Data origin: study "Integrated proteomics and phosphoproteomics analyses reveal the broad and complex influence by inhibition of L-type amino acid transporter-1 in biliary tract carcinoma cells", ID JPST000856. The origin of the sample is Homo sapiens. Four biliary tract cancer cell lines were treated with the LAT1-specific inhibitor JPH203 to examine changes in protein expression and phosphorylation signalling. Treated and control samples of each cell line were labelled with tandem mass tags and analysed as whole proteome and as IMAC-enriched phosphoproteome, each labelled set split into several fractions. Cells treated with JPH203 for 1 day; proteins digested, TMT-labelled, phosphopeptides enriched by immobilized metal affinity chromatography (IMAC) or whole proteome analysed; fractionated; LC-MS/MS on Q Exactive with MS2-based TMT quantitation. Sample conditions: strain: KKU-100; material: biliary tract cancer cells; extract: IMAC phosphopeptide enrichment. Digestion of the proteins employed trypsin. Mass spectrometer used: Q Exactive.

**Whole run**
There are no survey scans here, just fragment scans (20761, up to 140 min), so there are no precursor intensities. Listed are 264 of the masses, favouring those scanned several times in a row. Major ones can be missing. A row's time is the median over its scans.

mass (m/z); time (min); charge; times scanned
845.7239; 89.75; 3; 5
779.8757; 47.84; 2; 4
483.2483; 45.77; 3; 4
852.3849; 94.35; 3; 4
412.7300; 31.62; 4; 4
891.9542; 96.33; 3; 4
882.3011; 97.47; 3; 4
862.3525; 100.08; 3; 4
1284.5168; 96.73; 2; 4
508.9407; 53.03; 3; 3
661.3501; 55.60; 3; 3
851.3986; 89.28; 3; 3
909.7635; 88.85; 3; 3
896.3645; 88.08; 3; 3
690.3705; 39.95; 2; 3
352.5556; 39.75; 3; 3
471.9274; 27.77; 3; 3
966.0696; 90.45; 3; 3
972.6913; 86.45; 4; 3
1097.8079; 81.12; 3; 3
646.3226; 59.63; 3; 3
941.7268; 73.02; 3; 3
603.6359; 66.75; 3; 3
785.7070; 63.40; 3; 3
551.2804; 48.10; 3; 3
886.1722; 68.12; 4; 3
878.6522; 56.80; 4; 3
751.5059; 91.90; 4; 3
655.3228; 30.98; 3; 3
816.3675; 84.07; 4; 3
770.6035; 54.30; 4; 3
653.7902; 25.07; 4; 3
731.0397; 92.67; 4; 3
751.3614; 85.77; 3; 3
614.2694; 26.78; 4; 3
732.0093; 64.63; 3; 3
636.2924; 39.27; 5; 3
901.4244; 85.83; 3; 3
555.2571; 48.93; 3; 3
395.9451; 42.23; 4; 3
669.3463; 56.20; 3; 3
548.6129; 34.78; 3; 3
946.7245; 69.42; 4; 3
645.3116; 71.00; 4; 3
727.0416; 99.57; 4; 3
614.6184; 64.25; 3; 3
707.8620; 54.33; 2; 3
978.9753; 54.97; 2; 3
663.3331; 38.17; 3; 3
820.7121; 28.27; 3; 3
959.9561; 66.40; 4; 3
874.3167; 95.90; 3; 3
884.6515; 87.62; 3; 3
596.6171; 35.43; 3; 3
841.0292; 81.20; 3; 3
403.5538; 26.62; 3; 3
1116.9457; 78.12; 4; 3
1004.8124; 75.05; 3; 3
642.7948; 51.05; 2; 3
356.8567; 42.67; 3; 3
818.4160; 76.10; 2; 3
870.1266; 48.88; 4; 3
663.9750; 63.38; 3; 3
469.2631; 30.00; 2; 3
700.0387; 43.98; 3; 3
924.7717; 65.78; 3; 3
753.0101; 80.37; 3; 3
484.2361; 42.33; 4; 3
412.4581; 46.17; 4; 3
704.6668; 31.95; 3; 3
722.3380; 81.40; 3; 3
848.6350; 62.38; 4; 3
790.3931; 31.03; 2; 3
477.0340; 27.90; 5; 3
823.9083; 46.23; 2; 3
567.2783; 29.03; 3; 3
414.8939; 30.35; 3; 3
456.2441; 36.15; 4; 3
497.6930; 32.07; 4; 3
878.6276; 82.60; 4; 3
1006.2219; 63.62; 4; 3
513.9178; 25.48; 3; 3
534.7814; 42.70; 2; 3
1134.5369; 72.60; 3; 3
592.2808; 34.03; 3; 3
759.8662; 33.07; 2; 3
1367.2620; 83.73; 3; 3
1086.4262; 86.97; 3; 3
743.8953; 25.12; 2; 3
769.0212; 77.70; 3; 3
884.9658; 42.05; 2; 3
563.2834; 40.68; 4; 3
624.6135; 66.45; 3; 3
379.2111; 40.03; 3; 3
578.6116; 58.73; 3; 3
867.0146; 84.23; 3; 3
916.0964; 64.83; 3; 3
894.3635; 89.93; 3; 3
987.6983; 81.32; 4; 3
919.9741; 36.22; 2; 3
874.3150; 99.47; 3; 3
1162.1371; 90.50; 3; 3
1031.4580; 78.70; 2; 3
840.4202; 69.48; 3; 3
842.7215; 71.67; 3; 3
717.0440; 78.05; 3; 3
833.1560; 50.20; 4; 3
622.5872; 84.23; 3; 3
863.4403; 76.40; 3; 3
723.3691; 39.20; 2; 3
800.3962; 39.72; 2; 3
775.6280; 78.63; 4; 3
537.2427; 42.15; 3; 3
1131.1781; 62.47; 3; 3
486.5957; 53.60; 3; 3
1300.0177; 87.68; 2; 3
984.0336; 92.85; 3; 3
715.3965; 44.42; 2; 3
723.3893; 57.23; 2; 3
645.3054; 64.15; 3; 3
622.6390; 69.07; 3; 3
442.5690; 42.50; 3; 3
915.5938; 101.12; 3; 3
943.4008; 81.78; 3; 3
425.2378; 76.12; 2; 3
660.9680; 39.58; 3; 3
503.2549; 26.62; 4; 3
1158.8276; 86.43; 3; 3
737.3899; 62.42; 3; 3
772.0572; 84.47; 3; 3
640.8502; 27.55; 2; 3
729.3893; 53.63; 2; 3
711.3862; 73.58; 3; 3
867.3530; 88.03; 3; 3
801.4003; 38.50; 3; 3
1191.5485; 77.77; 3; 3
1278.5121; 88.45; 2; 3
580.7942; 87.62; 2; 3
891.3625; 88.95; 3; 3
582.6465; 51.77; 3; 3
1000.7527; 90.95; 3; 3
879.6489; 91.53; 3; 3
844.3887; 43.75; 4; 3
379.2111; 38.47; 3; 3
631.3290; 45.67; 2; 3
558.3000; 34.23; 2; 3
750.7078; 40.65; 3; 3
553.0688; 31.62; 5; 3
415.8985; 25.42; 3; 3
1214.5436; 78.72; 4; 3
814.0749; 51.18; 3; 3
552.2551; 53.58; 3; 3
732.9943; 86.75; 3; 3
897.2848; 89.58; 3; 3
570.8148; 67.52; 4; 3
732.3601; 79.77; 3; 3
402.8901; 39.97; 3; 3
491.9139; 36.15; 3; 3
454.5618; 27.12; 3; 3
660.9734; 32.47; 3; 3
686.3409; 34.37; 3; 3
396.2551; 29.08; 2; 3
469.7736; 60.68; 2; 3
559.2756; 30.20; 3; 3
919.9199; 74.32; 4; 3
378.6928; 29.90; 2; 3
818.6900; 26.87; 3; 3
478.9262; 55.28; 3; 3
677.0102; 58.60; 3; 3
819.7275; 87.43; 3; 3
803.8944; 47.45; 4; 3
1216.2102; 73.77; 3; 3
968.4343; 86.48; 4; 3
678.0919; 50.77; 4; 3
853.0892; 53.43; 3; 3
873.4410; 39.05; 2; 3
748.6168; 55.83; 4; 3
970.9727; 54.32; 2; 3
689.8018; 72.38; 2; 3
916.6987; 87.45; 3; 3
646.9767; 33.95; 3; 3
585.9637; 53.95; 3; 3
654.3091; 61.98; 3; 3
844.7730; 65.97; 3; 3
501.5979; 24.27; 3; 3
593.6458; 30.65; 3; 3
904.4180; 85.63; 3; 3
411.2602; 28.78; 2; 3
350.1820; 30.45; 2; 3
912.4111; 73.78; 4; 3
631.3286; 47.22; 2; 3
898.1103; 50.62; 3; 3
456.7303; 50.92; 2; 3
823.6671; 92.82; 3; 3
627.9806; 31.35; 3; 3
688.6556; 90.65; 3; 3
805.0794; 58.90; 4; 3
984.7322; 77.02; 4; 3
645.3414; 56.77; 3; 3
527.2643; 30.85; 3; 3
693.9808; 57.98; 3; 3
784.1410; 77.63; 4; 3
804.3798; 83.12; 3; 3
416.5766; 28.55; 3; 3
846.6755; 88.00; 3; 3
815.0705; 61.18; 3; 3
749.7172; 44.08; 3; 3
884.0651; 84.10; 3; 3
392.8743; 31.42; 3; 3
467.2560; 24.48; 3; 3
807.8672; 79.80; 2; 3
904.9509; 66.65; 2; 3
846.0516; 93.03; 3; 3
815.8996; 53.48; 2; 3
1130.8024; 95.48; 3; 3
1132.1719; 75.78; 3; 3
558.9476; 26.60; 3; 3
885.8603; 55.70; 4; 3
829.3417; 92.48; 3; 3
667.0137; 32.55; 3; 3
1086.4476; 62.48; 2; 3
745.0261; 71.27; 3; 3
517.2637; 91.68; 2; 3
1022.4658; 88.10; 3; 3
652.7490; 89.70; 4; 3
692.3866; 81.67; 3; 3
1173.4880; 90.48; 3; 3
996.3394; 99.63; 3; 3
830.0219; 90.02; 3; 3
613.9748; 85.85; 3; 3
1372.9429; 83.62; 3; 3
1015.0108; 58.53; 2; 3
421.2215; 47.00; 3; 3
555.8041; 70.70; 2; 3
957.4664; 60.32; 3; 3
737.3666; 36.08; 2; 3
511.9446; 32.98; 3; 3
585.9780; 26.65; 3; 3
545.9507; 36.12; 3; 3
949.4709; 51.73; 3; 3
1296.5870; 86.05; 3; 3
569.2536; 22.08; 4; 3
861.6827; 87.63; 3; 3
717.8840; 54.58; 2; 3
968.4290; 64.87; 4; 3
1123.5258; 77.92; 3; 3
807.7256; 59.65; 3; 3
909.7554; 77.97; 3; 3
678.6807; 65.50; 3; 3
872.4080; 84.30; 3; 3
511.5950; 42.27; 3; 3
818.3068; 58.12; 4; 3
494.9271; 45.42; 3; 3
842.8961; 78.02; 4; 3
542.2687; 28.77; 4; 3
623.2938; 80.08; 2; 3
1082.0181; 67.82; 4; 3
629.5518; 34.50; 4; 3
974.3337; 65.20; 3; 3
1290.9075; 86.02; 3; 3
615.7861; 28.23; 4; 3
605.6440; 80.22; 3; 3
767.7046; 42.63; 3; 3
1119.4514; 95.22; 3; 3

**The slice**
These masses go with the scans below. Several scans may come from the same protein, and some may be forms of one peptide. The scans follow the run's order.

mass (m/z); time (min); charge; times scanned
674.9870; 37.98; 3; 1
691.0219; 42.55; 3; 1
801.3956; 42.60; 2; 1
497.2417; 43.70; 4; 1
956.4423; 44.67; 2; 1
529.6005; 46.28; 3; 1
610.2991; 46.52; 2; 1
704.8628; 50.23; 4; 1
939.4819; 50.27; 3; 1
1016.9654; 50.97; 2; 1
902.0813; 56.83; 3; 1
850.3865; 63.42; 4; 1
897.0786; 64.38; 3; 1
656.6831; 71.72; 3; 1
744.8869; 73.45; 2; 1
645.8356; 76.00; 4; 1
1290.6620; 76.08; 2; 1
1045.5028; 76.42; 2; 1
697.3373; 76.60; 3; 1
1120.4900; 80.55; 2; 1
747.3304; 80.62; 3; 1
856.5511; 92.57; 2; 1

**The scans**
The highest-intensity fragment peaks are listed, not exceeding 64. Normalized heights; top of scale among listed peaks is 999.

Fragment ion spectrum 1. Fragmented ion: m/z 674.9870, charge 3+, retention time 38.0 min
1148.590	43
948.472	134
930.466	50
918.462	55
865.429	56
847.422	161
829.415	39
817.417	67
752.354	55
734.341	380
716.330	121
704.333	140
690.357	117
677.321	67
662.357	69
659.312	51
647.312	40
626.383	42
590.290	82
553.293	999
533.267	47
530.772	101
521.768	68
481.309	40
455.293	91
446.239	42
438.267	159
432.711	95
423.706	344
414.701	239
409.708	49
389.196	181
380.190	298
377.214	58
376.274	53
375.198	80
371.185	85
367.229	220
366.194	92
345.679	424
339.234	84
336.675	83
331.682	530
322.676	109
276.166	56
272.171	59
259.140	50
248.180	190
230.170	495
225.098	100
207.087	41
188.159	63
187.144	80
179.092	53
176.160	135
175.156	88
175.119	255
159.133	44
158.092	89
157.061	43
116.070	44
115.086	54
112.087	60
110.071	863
Fragment assignments: 110.071 -> immonium H; 112.087 -> immonium R-NH3; 158.092 -> y1-NH3; 175.119 -> y1; 207.087 -> int HS-H2O; 225.098 -> int HS; 230.170 -> cleaved tag; 259.140 -> y2-NH3; 276.166 -> y2; 336.675 -> b4-H2O^2; 339.234 -> a1; 345.679 -> b4^2; 367.229 -> b1; 377.214 -> y3; 380.190 -> b5-H2O^2; 389.196 -> b5^2; 423.706 -> b6-H2O^2; 432.711 -> b6^2; 438.267 -> b2; 446.239 -> y4-H3PO4; 530.772 -> b8-H2O^2; 533.267 -> y5-H3PO4; 553.293 -> b3; 590.290 -> y6-H3PO4; 662.357 -> a4; 677.321 -> y7-H3PO4; 690.357 -> b4; 734.341 -> y8-H3PO4; 847.422 -> y9-H3PO4; 948.472 -> y10-H3PO4; 1148.590 -> y12-H3PO4
Putative peptide: [+229.1629]-HADHSSLTLGSGSS[+79.9663]TTR, probability 70%; else [+229.1629]-HADHSSLTLGSGS[+79.9663]STTR, probability 20%; else [+229.1629]-HADHSSLTLGSGSST[+79.9663]TR, probability 5%

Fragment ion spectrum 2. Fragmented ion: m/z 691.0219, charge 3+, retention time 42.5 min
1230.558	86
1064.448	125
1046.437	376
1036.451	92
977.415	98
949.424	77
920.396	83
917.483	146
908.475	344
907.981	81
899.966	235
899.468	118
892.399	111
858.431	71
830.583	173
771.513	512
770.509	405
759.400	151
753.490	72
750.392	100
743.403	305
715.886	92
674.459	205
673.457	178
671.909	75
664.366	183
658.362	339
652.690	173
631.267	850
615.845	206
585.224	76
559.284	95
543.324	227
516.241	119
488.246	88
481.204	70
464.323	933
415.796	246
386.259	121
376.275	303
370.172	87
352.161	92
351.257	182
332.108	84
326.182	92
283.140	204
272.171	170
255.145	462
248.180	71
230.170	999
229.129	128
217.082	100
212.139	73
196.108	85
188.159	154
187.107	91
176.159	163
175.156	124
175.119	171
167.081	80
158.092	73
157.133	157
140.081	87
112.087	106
Fragment assignments: 112.087 -> immonium R-NH3; 158.092 -> y1-NH3; 175.119 -> y1; 230.170 -> cleaved tag; 255.145 -> y2-NH3; 272.171 -> y2; 326.182 -> y3-NH3; 543.324 -> y5; 615.845 -> b7-H3PO4^2; 658.362 -> prec-H3PO4^3; 715.886 -> b9-H3PO4^2; 743.403 -> y7; 759.400 -> b10-H3PO4^2; 858.431 -> y8; 1230.558 -> y12-H3PO4
Putative peptide: [+229.1629]-K[+229.1629]RSSS[+79.9663]EDAESLAPR, probability 45%; else [+229.1629]-K[+229.1629]RS[+79.9663]SSEDAESLAPR, probability 30%; else [+229.1629]-K[+229.1629]RSS[+79.9663]SEDAESLAPR, probability 20%

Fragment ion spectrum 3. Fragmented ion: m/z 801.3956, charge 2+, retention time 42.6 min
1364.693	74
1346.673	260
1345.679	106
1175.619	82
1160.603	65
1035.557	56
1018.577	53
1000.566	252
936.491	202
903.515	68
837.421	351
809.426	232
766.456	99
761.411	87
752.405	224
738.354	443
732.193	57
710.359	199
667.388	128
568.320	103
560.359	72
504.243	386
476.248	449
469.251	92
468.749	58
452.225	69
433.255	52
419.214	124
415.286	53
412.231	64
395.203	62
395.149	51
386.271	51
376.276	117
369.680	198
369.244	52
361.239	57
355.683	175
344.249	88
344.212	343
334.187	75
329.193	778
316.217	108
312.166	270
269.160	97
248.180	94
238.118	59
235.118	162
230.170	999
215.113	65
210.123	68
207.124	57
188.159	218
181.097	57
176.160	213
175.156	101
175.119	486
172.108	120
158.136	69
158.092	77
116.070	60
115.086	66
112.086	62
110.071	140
Fragment assignments: 110.071 -> immonium H; 112.086 -> immonium R-NH3; 158.092 -> y1-NH3; 175.119 -> y1; 207.124 -> int PH-CO; 215.113 -> y2-NH3; 230.170 -> cleaved tag; 235.118 -> int PH; 312.166 -> y3-NH3; 316.217 -> a1; 329.193 -> y3; 334.187 -> int PHV; 344.212 -> b1; 395.149 -> int C[+57.0215]PH; 412.231 -> y4-H3PO4; 433.255 -> int PHVV; 468.749 -> b6^2; 469.251 -> y5-H3PO4; 476.248 -> a2; 504.243 -> b2; 568.320 -> y6-H3PO4; 667.388 -> y7-H3PO4; 710.359 -> a4; 738.354 -> b4; 752.405 -> prec-H3PO4^2; 766.456 -> y8-H3PO4; 809.426 -> a5; 837.421 -> b5; 903.515 -> y9-H3PO4; 936.491 -> b6; 1000.566 -> y10-H3PO4; 1035.557 -> b7; 1160.603 -> y11-H3PO4; 1175.619 -> b9-H3PO4
Putative peptide: [+229.1629]-NC[+57.0215]PHVVVGT[+79.9663]PGR, probability 99%

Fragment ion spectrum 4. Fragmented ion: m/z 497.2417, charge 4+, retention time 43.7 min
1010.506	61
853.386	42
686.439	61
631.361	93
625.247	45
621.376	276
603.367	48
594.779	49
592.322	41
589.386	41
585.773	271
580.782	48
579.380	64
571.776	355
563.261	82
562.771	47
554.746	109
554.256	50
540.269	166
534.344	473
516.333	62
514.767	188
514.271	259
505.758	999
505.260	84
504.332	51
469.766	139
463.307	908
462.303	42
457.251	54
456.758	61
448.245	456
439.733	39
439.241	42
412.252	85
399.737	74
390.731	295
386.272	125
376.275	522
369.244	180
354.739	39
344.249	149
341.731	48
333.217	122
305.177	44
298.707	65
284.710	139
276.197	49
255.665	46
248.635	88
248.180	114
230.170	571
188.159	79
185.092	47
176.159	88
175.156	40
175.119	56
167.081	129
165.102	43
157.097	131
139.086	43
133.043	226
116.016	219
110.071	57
Fragment assignments: 133.043 -> immonium C(cam); 157.097 -> int PS-CO; 167.081 -> int PS-H2O; 185.092 -> int PS; 230.170 -> cleaved tag; 298.707 -> b3^2; 333.217 -> b4-H3PO4^2; 376.275 -> y1; 386.272 -> b1; 390.731 -> b5-H3PO4^2; 439.733 -> y6^2; 448.245 -> b6-H3PO4^2; 463.307 -> y2; 505.758 -> b7-H3PO4^2; 516.333 -> y3-H2O; 534.344 -> y3; 554.746 -> b7^2; 579.380 -> b3-NH3; 585.773 -> b8-H3PO4^2; 603.367 -> y4-H2O; 621.376 -> y4; 1010.506 -> b7-H3PO4
Putative peptide: [+229.1629]-RPIS[+79.9663]DDDC[+57.0215]PSASK[+229.1629], probability 99%

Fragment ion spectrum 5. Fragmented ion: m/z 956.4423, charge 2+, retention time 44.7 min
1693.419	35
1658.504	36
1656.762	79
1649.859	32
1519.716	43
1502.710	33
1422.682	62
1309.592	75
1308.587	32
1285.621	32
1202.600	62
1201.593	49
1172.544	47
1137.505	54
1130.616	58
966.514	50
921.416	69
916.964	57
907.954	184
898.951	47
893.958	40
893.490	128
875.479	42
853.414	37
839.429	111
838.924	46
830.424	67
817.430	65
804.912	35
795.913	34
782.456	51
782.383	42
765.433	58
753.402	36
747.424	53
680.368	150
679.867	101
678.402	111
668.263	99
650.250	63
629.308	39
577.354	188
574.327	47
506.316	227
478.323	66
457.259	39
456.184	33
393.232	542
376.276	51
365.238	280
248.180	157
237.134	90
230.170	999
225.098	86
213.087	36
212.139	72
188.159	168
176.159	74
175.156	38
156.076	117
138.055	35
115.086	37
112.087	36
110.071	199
Fragment assignments: 110.071 -> immonium H; 112.087 -> immonium R-NH3; 156.076 -> y1; 225.098 -> y2-H3PO4; 230.170 -> cleaved tag; 365.238 -> a1; 393.232 -> b1; 456.184 -> y5-H3PO4; 478.323 -> a2; 506.316 -> b2; 577.354 -> b3; 668.263 -> y12^2; 678.402 -> b4; 679.867 -> b10^2; 680.368 -> b10^2 M+1; 747.424 -> b5-H2O; 765.433 -> b5; 875.479 -> b6-H2O; 893.490 -> b6; 921.416 -> y9-H3PO4; 1308.587 -> y13-H3PO4
Putative peptide: [+229.1629]-YLATSQPRPDSSGS[+79.9663]H, probability 55%; else [+229.1629]-YLATSQPRPDS[+79.9663]SGSH, probability 25%; else [+229.1629]-YLATSQPRPDSS[+79.9663]GSH, probability 15%

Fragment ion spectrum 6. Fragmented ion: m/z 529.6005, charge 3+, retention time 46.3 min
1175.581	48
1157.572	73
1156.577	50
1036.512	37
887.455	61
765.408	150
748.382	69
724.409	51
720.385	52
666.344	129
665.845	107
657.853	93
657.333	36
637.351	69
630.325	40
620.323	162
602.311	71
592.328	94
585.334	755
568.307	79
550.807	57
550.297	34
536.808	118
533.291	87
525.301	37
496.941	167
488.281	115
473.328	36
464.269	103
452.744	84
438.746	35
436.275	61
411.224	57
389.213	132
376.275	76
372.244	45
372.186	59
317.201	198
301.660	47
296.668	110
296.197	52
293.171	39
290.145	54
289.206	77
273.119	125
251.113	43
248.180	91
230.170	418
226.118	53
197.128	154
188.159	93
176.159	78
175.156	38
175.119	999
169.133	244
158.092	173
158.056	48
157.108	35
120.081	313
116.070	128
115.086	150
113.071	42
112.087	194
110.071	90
Fragment assignments: 112.087 -> immonium R-NH3; 120.081 -> immonium F; 157.108 -> y1-H2O; 158.092 -> y1-NH3; 169.133 -> int PV-CO; 175.119 -> y1; 197.128 -> int PV; 230.170 -> cleaved tag; 273.119 -> y2-NH3; 289.206 -> a1; 290.145 -> y2; 293.171 -> y5^2; 296.197 -> int PVV; 317.201 -> b1; 372.186 -> y3-NH3; 389.213 -> y3; 411.224 -> int PVVD; 436.275 -> a2; 452.744 -> b6-H3PO4^2; 464.269 -> b2; 488.281 -> y4; 496.941 -> prec-H3PO4^3; 533.291 -> b3-H3PO4; 550.807 -> b8-H3PO4^2; 568.307 -> y5-NH3; 585.334 -> y5; 620.323 -> b4-H3PO4; 657.853 -> b10-H3PO4^2; 724.409 -> y6-NH3; 748.382 -> b5-H3PO4
Putative peptide: [+229.1629]-SFS[+79.9663]SQRPVVDR, probability 65%; else [+229.1629]-SFSS[+79.9663]QRPVVDR, probability 35%

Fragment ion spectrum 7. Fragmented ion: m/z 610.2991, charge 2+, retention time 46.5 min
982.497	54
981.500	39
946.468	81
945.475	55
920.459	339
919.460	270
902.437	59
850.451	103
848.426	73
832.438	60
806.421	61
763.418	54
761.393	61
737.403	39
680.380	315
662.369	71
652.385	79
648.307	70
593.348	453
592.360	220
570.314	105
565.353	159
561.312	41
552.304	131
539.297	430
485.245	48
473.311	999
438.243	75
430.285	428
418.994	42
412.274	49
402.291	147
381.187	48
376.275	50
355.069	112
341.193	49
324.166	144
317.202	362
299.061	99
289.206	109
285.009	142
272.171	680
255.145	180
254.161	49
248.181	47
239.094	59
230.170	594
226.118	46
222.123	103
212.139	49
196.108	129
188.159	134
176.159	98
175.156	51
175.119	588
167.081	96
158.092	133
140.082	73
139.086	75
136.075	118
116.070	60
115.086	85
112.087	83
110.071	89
Fragment assignments: 112.087 -> immonium R-NH3; 136.075 -> immonium Y; 158.092 -> y1-NH3; 175.119 -> y1; 230.170 -> cleaved tag; 254.161 -> y2-H2O; 255.145 -> y2-NH3; 272.171 -> y2; 289.206 -> a1; 317.202 -> b1; 341.193 -> y3-H3PO4; 402.291 -> a2; 412.274 -> b2-H2O; 430.285 -> b2; 561.312 -> prec-H3PO4^2; 565.353 -> a3; 593.348 -> b3; 652.385 -> a4; 662.369 -> b4-H2O; 680.380 -> b4; 763.418 -> b5-H2O; 850.451 -> b6-H3PO4
Putative peptide: [+229.1629]-SLYSTS[+79.9663]PR, probability 98%

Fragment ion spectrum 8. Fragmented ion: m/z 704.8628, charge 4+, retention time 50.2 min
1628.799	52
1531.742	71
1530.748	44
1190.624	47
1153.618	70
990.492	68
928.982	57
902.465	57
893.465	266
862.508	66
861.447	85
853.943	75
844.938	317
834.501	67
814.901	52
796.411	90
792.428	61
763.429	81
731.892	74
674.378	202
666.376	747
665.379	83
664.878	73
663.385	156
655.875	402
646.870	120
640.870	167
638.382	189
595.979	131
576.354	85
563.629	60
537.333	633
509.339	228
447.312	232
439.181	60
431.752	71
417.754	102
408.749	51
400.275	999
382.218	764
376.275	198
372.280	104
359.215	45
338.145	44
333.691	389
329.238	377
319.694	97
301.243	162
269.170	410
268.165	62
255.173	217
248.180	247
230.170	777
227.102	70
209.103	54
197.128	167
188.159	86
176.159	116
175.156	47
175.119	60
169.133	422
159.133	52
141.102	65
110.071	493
Fragment assignments: 110.071 -> immonium H; 169.133 -> int PV-CO; 197.128 -> int PV; 209.103 -> int AH; 227.102 -> int EP; 230.170 -> cleaved tag; 268.165 -> int PVA; 269.170 -> b3^2; 301.243 -> a1; 329.238 -> b1; 333.691 -> b4^2; 338.145 -> int AHE; 372.280 -> a2; 376.275 -> y1; 382.218 -> b5^2; 400.275 -> b2; 431.752 -> b6^2; 439.181 -> int PPED; 447.312 -> y2; 509.339 -> a3; 537.333 -> b3; 576.354 -> y3; 638.382 -> a4; 663.385 -> y4; 666.376 -> b4; 674.378 -> y8-H3PO4^2; 731.892 -> y9-H3PO4^2; 763.429 -> b5; 792.428 -> y5; 796.411 -> y10-H3PO4^2; 844.938 -> y11-H3PO4^2; 861.447 -> y6-H3PO4; 893.465 -> y12-H3PO4^2; 928.982 -> y13-H3PO4^2; 990.492 -> y7-H3PO4
Putative peptide: [+229.1629]-VAHEPVAPPEDK[+229.1629]ES[+79.9663]ESEAK[+229.1629], probability 99%

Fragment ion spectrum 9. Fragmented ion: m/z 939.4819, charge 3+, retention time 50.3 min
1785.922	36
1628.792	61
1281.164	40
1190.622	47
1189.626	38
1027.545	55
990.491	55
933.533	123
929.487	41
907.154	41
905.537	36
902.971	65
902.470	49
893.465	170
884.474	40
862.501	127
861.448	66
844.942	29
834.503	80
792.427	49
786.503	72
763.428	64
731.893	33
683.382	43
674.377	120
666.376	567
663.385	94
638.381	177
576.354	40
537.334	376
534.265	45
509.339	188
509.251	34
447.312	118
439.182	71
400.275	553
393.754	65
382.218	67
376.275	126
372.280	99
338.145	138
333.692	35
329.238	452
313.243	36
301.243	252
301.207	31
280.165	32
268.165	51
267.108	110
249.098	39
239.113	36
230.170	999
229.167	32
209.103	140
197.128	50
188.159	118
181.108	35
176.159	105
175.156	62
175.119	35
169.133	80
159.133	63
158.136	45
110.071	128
Same neutral mass as scan 8, in a different charge state and at about the same time. Recurring here: scan 8's b4^2, b5, b5^2, y1, y2, y3, y4 and y5.
Fragment assignments: 110.071 -> immonium H; 169.133 -> int PV-CO; 181.108 -> int AH-CO; 197.128 -> int PV; 209.103 -> int AH; 230.170 -> cleaved tag; 239.113 -> int HE-CO; 249.098 -> int HE-H2O; 267.108 -> int HE; 268.165 -> int PVA; 280.165 -> y3-NH3^2; 301.243 -> a1; 329.238 -> b1; 333.692 -> b4^2; 338.145 -> int AHE; 372.280 -> a2; 376.275 -> y1; 382.218 -> b5^2; 400.275 -> b2; 439.182 -> int PPED; 447.312 -> y2; 509.339 -> a3; 537.334 -> b3; 576.354 -> y3; 638.381 -> a4; 663.385 -> y4; 666.376 -> b4; 674.377 -> y8-H3PO4^2; 731.893 -> y9-H3PO4^2; 763.428 -> b5; 792.427 -> y5; 834.503 -> a6; 844.942 -> y11-H3PO4^2; 861.448 -> y6-H3PO4; 862.501 -> b6; 893.465 -> y12-H3PO4^2; 905.537 -> a7; 933.533 -> b7; 990.491 -> y7-H3PO4; 1785.922 -> y12-H3PO4
Putative peptide: [+229.1629]-VAHEPVAPPEDK[+229.1629]ES[+79.9663]ESEAK[+229.1629], probability 99%

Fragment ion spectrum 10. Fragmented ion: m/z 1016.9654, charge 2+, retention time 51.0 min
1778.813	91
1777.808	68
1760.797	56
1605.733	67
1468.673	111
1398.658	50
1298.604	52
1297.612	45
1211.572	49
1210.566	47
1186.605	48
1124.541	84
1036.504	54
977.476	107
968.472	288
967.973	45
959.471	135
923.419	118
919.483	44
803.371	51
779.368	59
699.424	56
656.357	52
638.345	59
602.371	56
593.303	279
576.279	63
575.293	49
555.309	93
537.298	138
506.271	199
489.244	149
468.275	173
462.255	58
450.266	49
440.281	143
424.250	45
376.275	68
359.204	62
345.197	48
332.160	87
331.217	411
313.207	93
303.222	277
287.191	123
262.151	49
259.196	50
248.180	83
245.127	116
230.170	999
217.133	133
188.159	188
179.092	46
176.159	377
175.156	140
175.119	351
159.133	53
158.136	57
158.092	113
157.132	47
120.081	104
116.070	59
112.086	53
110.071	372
Fragment assignments: 110.071 -> immonium H; 112.086 -> immonium R-NH3; 120.081 -> immonium F; 158.092 -> y1-NH3; 175.119 -> y1; 230.170 -> cleaved tag; 245.127 -> y2-NH3; 262.151 -> y2; 303.222 -> a1; 331.217 -> b1; 332.160 -> int SPF; 440.281 -> a2; 450.266 -> b2-H2O; 468.275 -> b2; 489.244 -> y4-NH3; 506.271 -> y4; 537.298 -> b3-H2O; 555.309 -> b3; 575.293 -> y5-H2O; 576.279 -> y5-NH3; 593.303 -> y5; 638.345 -> b4-H2O; 656.357 -> b4; 779.368 -> y7; 923.419 -> y9; 967.973 -> prec-H3PO4^2; 1036.504 -> y10; 1210.566 -> y12; 1211.572 -> y12 M+1
Putative peptide: [+229.1629]-THSTS[+79.9663]SSLGSGESPFSR, probability 45%; else [+229.1629]-THS[+79.9663]TSSSLGSGESPFSR, probability 25%; else [+229.1629]-THST[+79.9663]SSSLGSGESPFSR, probability 25%

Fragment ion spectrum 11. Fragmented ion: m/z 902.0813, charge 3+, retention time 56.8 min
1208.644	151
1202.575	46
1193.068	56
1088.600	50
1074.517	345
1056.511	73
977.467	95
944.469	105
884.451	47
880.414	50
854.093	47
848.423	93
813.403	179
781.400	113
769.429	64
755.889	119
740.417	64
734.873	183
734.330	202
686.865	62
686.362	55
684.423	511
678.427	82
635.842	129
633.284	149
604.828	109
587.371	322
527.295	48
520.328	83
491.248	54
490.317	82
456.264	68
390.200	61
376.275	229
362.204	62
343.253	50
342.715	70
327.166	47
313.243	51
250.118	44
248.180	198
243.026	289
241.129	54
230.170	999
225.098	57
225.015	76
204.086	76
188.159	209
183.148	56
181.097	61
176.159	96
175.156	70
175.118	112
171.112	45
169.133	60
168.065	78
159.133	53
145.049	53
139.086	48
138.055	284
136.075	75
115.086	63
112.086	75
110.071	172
Fragment assignments: 112.086 -> immonium R-NH3; 136.075 -> immonium Y; 175.118 -> y1; 230.170 -> cleaved tag; 362.204 -> a1; 390.200 -> b1; 491.248 -> a2; 633.284 -> b3; 635.842 -> b9^2; 734.330 -> b4; 734.873 -> b11-H3PO4^2; 880.414 -> y8-CH4SO; 944.469 -> b6; 977.467 -> y9-CH4SO; 1074.517 -> y10-CH4SO
Putative peptide: [+229.1629]-C[+57.0215]ENTPLIGRES[+79.9663]PPPSYTSSM[+15.9949]R, probability 60%; else [+229.1629]-C[+57.0215]ENTPLIGRESPPPSY[+79.9663]TSSM[+15.9949]R, probability 5%

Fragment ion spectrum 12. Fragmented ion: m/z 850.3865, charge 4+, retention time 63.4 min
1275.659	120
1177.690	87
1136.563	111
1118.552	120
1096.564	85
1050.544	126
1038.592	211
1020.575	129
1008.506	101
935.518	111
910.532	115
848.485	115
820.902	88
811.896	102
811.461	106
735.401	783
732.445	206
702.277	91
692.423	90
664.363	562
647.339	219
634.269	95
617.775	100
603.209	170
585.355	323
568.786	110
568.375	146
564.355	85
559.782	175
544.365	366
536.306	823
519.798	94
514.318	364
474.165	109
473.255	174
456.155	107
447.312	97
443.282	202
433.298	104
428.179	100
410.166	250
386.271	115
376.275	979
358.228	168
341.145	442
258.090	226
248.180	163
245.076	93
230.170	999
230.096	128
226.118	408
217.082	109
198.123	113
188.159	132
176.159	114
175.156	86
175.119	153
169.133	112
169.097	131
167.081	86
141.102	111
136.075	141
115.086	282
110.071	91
Fragment assignments: 230.170 -> cleaved tag; 341.145 -> int PQD; 376.275 -> y1; 386.271 -> b1; 428.179 -> int PQDS; 474.165 -> int PC[+57.0215]SE; 536.306 -> y2; 568.375 -> b3-H2O; 568.786 -> b8-H3PO4^2; 603.209 -> int PC[+57.0215]SEE; 617.775 -> b8^2; 647.339 -> y3-NH3; 664.363 -> y3; 702.277 -> int PC[+57.0215]SEEV; 735.401 -> y4; 848.485 -> y5; 935.518 -> y6; 1008.506 -> b7-H3PO4; 1050.544 -> y7; 1136.563 -> b8-H3PO4; 1275.659 -> y9
Putative peptide: [+229.1629]-RISSS[+79.9663]S[+79.9663]VQPC[+57.0215]SEEVSTPQDSLAQC[+57.0215]K[+229.1629], probability 20%; else [+229.1629]-RIS[+79.9663]SS[+79.9663]SVQPC[+57.0215]SEEVSTPQDSLAQC[+57.0215]K[+229.1629], probability 20%; else [+229.1629]-RIS[+79.9663]SSS[+79.9663]VQPC[+57.0215]SEEVSTPQDSLAQC[+57.0215]K[+229.1629], probability 15%; else [+229.1629]-RISS[+79.9663]SS[+79.9663]VQPC[+57.0215]SEEVSTPQDSLAQC[+57.0215]K[+229.1629], probability 10%

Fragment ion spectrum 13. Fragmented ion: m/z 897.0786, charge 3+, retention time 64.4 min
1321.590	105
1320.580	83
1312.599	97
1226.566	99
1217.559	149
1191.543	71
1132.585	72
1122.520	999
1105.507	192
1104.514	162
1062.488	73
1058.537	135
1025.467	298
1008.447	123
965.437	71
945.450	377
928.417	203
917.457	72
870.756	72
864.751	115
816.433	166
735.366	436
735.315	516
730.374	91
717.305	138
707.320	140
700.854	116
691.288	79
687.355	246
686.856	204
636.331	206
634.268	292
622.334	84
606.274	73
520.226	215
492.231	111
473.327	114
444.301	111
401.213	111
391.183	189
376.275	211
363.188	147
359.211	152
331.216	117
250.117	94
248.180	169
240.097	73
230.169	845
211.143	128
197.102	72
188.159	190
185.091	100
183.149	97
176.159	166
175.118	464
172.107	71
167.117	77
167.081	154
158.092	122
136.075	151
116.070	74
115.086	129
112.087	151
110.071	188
Fragment assignments: 112.087 -> immonium R-NH3; 136.075 -> immonium Y; 158.092 -> y1-NH3; 175.118 -> y1; 230.169 -> cleaved tag; 606.274 -> a3; 634.268 -> b3; 717.305 -> b4-H3PO4; 735.366 -> b11-H3PO4^2; 928.417 -> y8; 1008.447 -> y9-NH3; 1025.467 -> y9; 1104.514 -> y10-H2O; 1105.507 -> b17^2; 1122.520 -> y10; 1191.543 -> y11-H2O; 1320.580 -> y12-H2O; 1321.590 -> y12-H2O M+1
Putative peptide: [+229.1629]-C[+57.0215]EN[+0.9840]T[+79.9663]PLIGRESPPPSYTSSMR, probability 90%

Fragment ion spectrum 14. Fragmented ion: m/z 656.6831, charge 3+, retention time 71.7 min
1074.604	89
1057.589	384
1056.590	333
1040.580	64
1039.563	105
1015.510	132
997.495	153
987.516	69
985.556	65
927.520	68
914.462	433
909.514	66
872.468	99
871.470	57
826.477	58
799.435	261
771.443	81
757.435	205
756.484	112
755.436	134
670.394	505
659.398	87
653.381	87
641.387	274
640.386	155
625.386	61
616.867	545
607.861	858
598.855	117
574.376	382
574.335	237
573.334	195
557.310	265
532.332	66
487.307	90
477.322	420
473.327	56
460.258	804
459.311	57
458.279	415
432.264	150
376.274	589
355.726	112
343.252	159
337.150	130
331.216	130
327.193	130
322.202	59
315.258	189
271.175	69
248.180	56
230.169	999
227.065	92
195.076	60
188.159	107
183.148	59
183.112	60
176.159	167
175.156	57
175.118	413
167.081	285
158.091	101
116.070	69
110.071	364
Fragment assignments: 230.169 -> cleaved tag; 322.202 -> y4-H3PO4^2; 331.216 -> b1; 376.274 -> y1; 432.264 -> a2; 459.311 -> y2-H2O; 460.258 -> b2; 477.322 -> y2; 557.310 -> b3; 574.376 -> y3; 670.394 -> b4; 756.484 -> y5-H3PO4; 771.443 -> a5; 799.435 -> b5; 914.462 -> b6; 987.516 -> a7; 997.495 -> b7-H2O; 1015.510 -> b7
Putative peptide: [+229.1629]-TEPLEDTVLS[+79.9663]PTK[+229.1629], probability 99%

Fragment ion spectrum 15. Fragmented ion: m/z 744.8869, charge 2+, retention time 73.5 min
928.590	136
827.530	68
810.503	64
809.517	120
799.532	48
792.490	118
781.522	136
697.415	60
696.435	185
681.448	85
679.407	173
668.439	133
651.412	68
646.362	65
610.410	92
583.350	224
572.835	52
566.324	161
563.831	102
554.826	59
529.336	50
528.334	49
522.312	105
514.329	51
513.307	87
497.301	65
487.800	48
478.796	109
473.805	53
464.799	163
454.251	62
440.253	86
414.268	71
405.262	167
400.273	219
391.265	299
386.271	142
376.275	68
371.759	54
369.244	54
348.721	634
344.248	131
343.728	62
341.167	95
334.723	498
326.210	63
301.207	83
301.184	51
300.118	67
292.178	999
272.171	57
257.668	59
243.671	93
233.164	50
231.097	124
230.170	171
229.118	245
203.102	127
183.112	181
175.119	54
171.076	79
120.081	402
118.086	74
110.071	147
Fragment assignments: 118.086 -> y1; 120.081 -> immonium F; 229.118 -> y2-H2O; 230.170 -> cleaved tag; 386.271 -> b1; 405.262 -> b5-H3PO4^2; 454.251 -> b5^2; 478.796 -> b6-H3PO4^2; 497.301 -> b2-NH3; 514.329 -> b2; 522.312 -> b7-H3PO4^2; 572.835 -> b8-H3PO4^2; 583.350 -> b3-H3PO4; 696.435 -> b4-H3PO4; 809.517 -> b5-H3PO4
Putative peptide: [+229.1629]-RQS[+79.9663]ILFSTEV, probability 98%

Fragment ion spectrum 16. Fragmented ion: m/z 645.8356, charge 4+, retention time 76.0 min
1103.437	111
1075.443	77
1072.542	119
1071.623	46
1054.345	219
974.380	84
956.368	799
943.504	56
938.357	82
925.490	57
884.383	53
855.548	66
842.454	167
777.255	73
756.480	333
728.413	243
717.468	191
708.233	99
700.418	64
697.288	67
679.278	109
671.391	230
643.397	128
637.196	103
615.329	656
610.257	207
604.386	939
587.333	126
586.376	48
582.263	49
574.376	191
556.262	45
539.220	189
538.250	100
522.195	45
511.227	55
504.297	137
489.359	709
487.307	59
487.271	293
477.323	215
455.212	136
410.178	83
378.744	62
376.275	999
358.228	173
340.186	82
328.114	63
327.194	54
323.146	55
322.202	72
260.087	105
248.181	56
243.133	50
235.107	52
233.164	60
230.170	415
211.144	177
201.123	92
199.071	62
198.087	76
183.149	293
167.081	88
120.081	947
Relative to scan 14, the neutral mass is about 612.29 Da heavier. Recurring here: that scan's y1, y2 and y3. Moved by the same mass: scan 14's b1 to 943.504 (b6 here), b2 to 1072.542 (b7 here).
Fragment assignments: 230.170 -> cleaved tag; 322.202 -> y4-H3PO4^2; 340.186 -> int EPL; 358.228 -> b1; 376.275 -> y1; 378.744 -> y5-H3PO4^2; 455.212 -> int PLED; 477.323 -> y2; 487.271 -> b2; 556.262 -> int PLEDT; 574.376 -> y3; 587.333 -> a3; 615.329 -> b3; 643.397 -> y4-H3PO4; 700.418 -> a4; 728.413 -> b4; 756.480 -> y5-H3PO4; 842.454 -> b5; 855.548 -> y6-H3PO4; 925.490 -> b6-H2O; 943.504 -> b6; 1071.623 -> y8-H3PO4; 1072.542 -> b7
Putative peptide: [+229.1629]-QEQINTEPLEDTVLS[+79.9663]PTK[+229.1629], probability 99%

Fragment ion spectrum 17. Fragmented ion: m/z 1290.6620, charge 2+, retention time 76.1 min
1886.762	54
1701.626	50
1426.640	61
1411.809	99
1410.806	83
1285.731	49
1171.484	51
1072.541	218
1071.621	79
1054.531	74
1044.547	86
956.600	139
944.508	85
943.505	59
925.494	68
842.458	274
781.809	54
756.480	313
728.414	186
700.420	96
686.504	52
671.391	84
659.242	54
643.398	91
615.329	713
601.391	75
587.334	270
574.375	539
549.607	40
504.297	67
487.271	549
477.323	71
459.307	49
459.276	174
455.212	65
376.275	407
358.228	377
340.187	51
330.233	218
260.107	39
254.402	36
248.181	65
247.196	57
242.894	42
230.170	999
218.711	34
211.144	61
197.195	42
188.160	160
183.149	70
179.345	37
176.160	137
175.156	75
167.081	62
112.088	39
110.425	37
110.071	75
The same neutral mass as scan 16, in a different charge state and at about the same time. Shared peaks include that scan's b3, b4, b5, b6, b7, y1, y2 and y3.
Fragment assignments: 183.149 -> int PL-CO; 211.144 -> int PL; 230.170 -> cleaved tag; 330.233 -> a1; 340.187 -> int EPL; 358.228 -> b1; 376.275 -> y1; 455.212 -> int PLED; 459.276 -> a2; 477.323 -> y2; 487.271 -> b2; 574.375 -> y3; 587.334 -> a3; 615.329 -> b3; 643.398 -> y4-H3PO4; 700.420 -> a4; 728.414 -> b4; 756.480 -> y5-H3PO4; 842.458 -> b5; 925.494 -> b6-H2O; 943.505 -> b6; 956.600 -> y7-H3PO4; 1044.547 -> a7; 1054.531 -> b7-H2O; 1071.621 -> y8-H3PO4; 1072.541 -> b7; 1410.806 -> y11-H3PO4; 1411.809 -> y11-H3PO4 M+1
Putative peptide: [+229.1629]-QEQINTEPLEDTVLS[+79.9663]PTK[+229.1629], probability 99%

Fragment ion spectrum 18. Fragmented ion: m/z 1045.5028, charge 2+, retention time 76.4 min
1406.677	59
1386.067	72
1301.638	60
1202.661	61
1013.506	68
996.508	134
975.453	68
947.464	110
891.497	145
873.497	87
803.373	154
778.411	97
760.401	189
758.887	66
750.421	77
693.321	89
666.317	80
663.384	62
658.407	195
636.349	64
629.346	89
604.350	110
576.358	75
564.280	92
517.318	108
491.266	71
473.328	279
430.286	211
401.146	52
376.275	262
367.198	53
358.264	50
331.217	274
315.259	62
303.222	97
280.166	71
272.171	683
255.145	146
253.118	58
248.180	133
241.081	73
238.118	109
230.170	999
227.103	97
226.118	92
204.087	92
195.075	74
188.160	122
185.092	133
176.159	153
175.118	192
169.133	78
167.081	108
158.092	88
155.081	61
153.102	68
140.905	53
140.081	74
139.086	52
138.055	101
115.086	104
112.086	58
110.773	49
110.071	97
Fragment assignments: 112.086 -> immonium R-NH3; 158.092 -> y1-NH3; 175.118 -> y1; 230.170 -> cleaved tag; 255.145 -> y2-NH3; 272.171 -> y2; 303.222 -> a1; 331.217 -> b1; 430.286 -> b2; 517.318 -> b3; 564.280 -> y4; 576.358 -> a4; 604.350 -> b4; 693.321 -> y5; 750.421 -> a6; 760.401 -> b6-H2O; 778.411 -> b6; 891.497 -> b7; 996.508 -> prec-H3PO4^2; 1301.638 -> y11-H3PO4
Putative peptide: [+229.1629]-TVSSSSLPS[+79.9663]LEEYEPR, probability 99%

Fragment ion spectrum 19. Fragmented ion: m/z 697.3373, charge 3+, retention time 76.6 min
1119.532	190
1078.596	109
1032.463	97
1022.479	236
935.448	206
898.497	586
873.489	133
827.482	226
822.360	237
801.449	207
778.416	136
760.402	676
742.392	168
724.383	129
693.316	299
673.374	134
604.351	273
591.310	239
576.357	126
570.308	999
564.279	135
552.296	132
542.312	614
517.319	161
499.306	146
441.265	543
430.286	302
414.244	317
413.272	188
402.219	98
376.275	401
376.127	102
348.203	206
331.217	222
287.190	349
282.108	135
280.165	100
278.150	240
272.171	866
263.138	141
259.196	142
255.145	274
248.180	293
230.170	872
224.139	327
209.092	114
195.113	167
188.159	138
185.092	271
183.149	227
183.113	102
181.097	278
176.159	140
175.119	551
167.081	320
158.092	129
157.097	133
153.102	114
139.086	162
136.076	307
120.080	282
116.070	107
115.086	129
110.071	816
The same neutral mass as scan 18, at another charge and at about the same time. A modification may sit on another residue here, which would move the fragments between the two sites. The peaks in common include scan 18's b1, b2, b3, b4, y1, y2, y4 and y5.
Fragment assignments: 136.076 -> immonium Y; 158.092 -> y1-NH3; 175.119 -> y1; 230.170 -> cleaved tag; 255.145 -> y2-NH3; 272.171 -> y2; 331.217 -> b1; 430.286 -> b2; 499.306 -> b3-H2O; 517.319 -> b3; 564.279 -> y4; 576.357 -> a4; 604.351 -> b4; 673.374 -> b5-H3PO4; 693.316 -> y5; 760.402 -> b6-H3PO4; 822.360 -> y6; 873.489 -> b7-H3PO4; 935.448 -> y7; 1022.479 -> y8; 1119.532 -> y9
Putative peptide: [+229.1629]-TVSSS[+79.9663]SLPSLEEYEPR, probability 65%; else [+229.1629]-TVSSSS[+79.9663]LPSLEEYEPR, probability 30%

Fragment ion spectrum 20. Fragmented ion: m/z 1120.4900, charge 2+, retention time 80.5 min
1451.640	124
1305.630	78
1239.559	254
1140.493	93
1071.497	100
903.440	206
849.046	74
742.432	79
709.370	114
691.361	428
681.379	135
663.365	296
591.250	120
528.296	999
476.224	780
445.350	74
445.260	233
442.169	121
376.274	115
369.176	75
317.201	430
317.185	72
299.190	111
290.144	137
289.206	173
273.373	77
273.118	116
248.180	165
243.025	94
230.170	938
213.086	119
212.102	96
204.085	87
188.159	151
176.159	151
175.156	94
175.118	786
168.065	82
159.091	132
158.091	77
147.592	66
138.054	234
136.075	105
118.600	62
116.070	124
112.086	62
Fragment assignments: 112.086 -> immonium R-NH3; 136.075 -> immonium Y; 158.091 -> y1-NH3; 159.091 -> immonium W; 175.118 -> y1; 213.086 -> int PD; 230.170 -> cleaved tag; 273.118 -> y2-NH3; 289.206 -> a1; 290.144 -> y2; 317.201 -> b1; 369.176 -> int PDVG; 445.260 -> b2; 476.224 -> y3; 528.296 -> b3-H3PO4; 591.250 -> y4; 691.361 -> b4-H3PO4; 903.440 -> b6-H3PO4; 1071.497 -> prec-H3PO4^2; 1140.493 -> y9; 1239.559 -> y10; 1451.640 -> y12
Putative peptide: [+229.1629]-SQT[+79.9663]YPDVGLSYEDWDR, probability 99%

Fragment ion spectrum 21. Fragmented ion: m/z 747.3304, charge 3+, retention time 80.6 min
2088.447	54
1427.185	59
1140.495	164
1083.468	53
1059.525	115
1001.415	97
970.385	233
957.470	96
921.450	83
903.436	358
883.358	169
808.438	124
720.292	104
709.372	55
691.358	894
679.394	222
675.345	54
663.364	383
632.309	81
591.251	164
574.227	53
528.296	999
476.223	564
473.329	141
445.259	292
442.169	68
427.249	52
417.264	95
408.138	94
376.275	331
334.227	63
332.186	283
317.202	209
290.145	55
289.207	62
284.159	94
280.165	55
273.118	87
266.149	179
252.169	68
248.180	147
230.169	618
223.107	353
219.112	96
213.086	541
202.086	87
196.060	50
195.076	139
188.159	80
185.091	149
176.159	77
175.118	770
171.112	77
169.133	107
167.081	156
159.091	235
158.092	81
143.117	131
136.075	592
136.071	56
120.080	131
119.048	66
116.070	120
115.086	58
The same neutral mass as scan 20, at another charge and at about the same time. Shared peaks include that scan's b1, b2, y1, y2, y3, y4 and y9.
Fragment assignments: 136.075 -> immonium Y; 143.117 -> int GL-CO; 158.092 -> y1-NH3; 159.091 -> immonium W; 171.112 -> int GL; 175.118 -> y1; 185.091 -> int PD-CO; 213.086 -> int PD; 230.169 -> cleaved tag; 273.118 -> y2-NH3; 289.207 -> a1; 290.145 -> y2; 317.202 -> b1; 408.138 -> int YED; 417.264 -> a2; 427.249 -> b2-H2O; 445.259 -> b2; 476.223 -> y3; 528.296 -> b3-H3PO4; 574.227 -> y4-NH3; 591.251 -> y4; 691.358 -> b4-H3PO4; 720.292 -> y5; 883.358 -> y6; 903.436 -> b6-H3PO4; 970.385 -> y7; 1001.415 -> b6; 1059.525 -> b8-H3PO4; 1083.468 -> y8; 1140.495 -> y9
Putative peptide: [+229.1629]-SQT[+79.9663]YPDVGLSYEDWDR, probability 99%

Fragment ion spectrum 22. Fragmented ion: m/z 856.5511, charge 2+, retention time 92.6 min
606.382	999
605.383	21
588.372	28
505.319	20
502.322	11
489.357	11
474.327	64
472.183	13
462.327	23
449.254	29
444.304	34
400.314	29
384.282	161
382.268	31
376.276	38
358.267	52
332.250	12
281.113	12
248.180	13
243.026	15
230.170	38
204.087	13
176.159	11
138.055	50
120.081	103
Fragment assignments: no assignments
Putative peptide: no peptide assigned

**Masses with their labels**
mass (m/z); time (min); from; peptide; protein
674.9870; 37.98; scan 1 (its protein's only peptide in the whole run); [+229.1629]-HADHSSLTLGSGSS[+79.9663]TTR (site uncertain); HUWE1 (rests on one peptide)
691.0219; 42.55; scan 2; [+229.1629]-K[+229.1629]RSSS[+79.9663]EDAESLAPR (site uncertain); LARP7
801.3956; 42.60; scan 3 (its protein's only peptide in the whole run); [+229.1629]-NC[+57.0215]PHVVVGT[+79.9663]PGR; DDX39A (rests on one peptide)
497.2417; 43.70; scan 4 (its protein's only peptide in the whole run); [+229.1629]-RPIS[+79.9663]DDDC[+57.0215]PSASK[+229.1629]; UHRF2 (rests on one peptide)
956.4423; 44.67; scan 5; [+229.1629]-YLATSQPRPDSSGS[+79.9663]H (site uncertain); TTYH3
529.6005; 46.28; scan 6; [+229.1629]-SFS[+79.9663]SQRPVVDR (site uncertain); PRRC2B
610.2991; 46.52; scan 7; [+229.1629]-SLYSTS[+79.9663]PR; GRIP1
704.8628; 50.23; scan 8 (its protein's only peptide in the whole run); [+229.1629]-VAHEPVAPPEDK[+229.1629]ES[+79.9663]ESEAK[+229.1629]; CDS2 (rests on one peptide)
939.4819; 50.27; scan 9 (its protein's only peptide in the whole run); [+229.1629]-VAHEPVAPPEDK[+229.1629]ES[+79.9663]ESEAK[+229.1629]; CDS2 (rests on one peptide)
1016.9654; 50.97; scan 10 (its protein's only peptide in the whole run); [+229.1629]-THSTS[+79.9663]SSLGSGESPFSR (site uncertain); NDRG3 (rests on one peptide)
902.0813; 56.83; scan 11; [+229.1629]-C[+57.0215]ENTPLIGRES[+79.9663]PPPSYTSSM[+15.9949]R (uncertain); TTYH3, if the peptide is right
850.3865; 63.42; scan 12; [+229.1629]-RISSS[+79.9663]S[+79.9663]VQPC[+57.0215]SEEVSTPQDSLAQC[+57.0215]K[+229.1629] (only a guess); HELZ, if the peptide is right
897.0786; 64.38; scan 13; [+229.1629]-C[+57.0215]EN[+0.9840]T[+79.9663]PLIGRESPPPSYTSSMR; TTYH3
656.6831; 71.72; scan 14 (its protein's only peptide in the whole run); [+229.1629]-TEPLEDTVLS[+79.9663]PTK[+229.1629]; POLR1G (rests on one peptide)
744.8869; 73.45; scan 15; [+229.1629]-RQS[+79.9663]ILFSTEV; BCR
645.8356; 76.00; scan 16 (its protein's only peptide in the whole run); [+229.1629]-QEQINTEPLEDTVLS[+79.9663]PTK[+229.1629]; POLR1G (rests on one peptide)
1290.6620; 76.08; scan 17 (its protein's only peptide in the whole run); [+229.1629]-QEQINTEPLEDTVLS[+79.9663]PTK[+229.1629]; POLR1G (rests on one peptide)
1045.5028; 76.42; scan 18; [+229.1629]-TVSSSSLPS[+79.9663]LEEYEPR; HELZ
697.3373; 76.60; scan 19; [+229.1629]-TVSSS[+79.9663]SLPSLEEYEPR (site uncertain); HELZ
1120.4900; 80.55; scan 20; [+229.1629]-SQT[+79.9663]YPDVGLSYEDWDR; GRIP1
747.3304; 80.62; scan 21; [+229.1629]-SQT[+79.9663]YPDVGLSYEDWDR; GRIP1
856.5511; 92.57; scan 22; unknown; -

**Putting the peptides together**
- Scans 5 and 13: 2 peptides of Protein tweety homolog 3 (TTYH3, Q9C0H2). These scans cover residues 486-506 and 509-523 of its 523 residues. Scan 11 may belong here too.
- Scans 7, 20 and 21: 2 peptides of Glutamate receptor-interacting protein 1 (GRIP1, Q9Y3R0). These scans cover residues 428-435 and 854-869 of its 1128 residues.
- Scans 14, 16 and 17: 2 peptides of DNA-directed RNA polymerase I subunit RPA34 (POLR1G, O15446). These scans cover residues 271-288 of its 510 residues.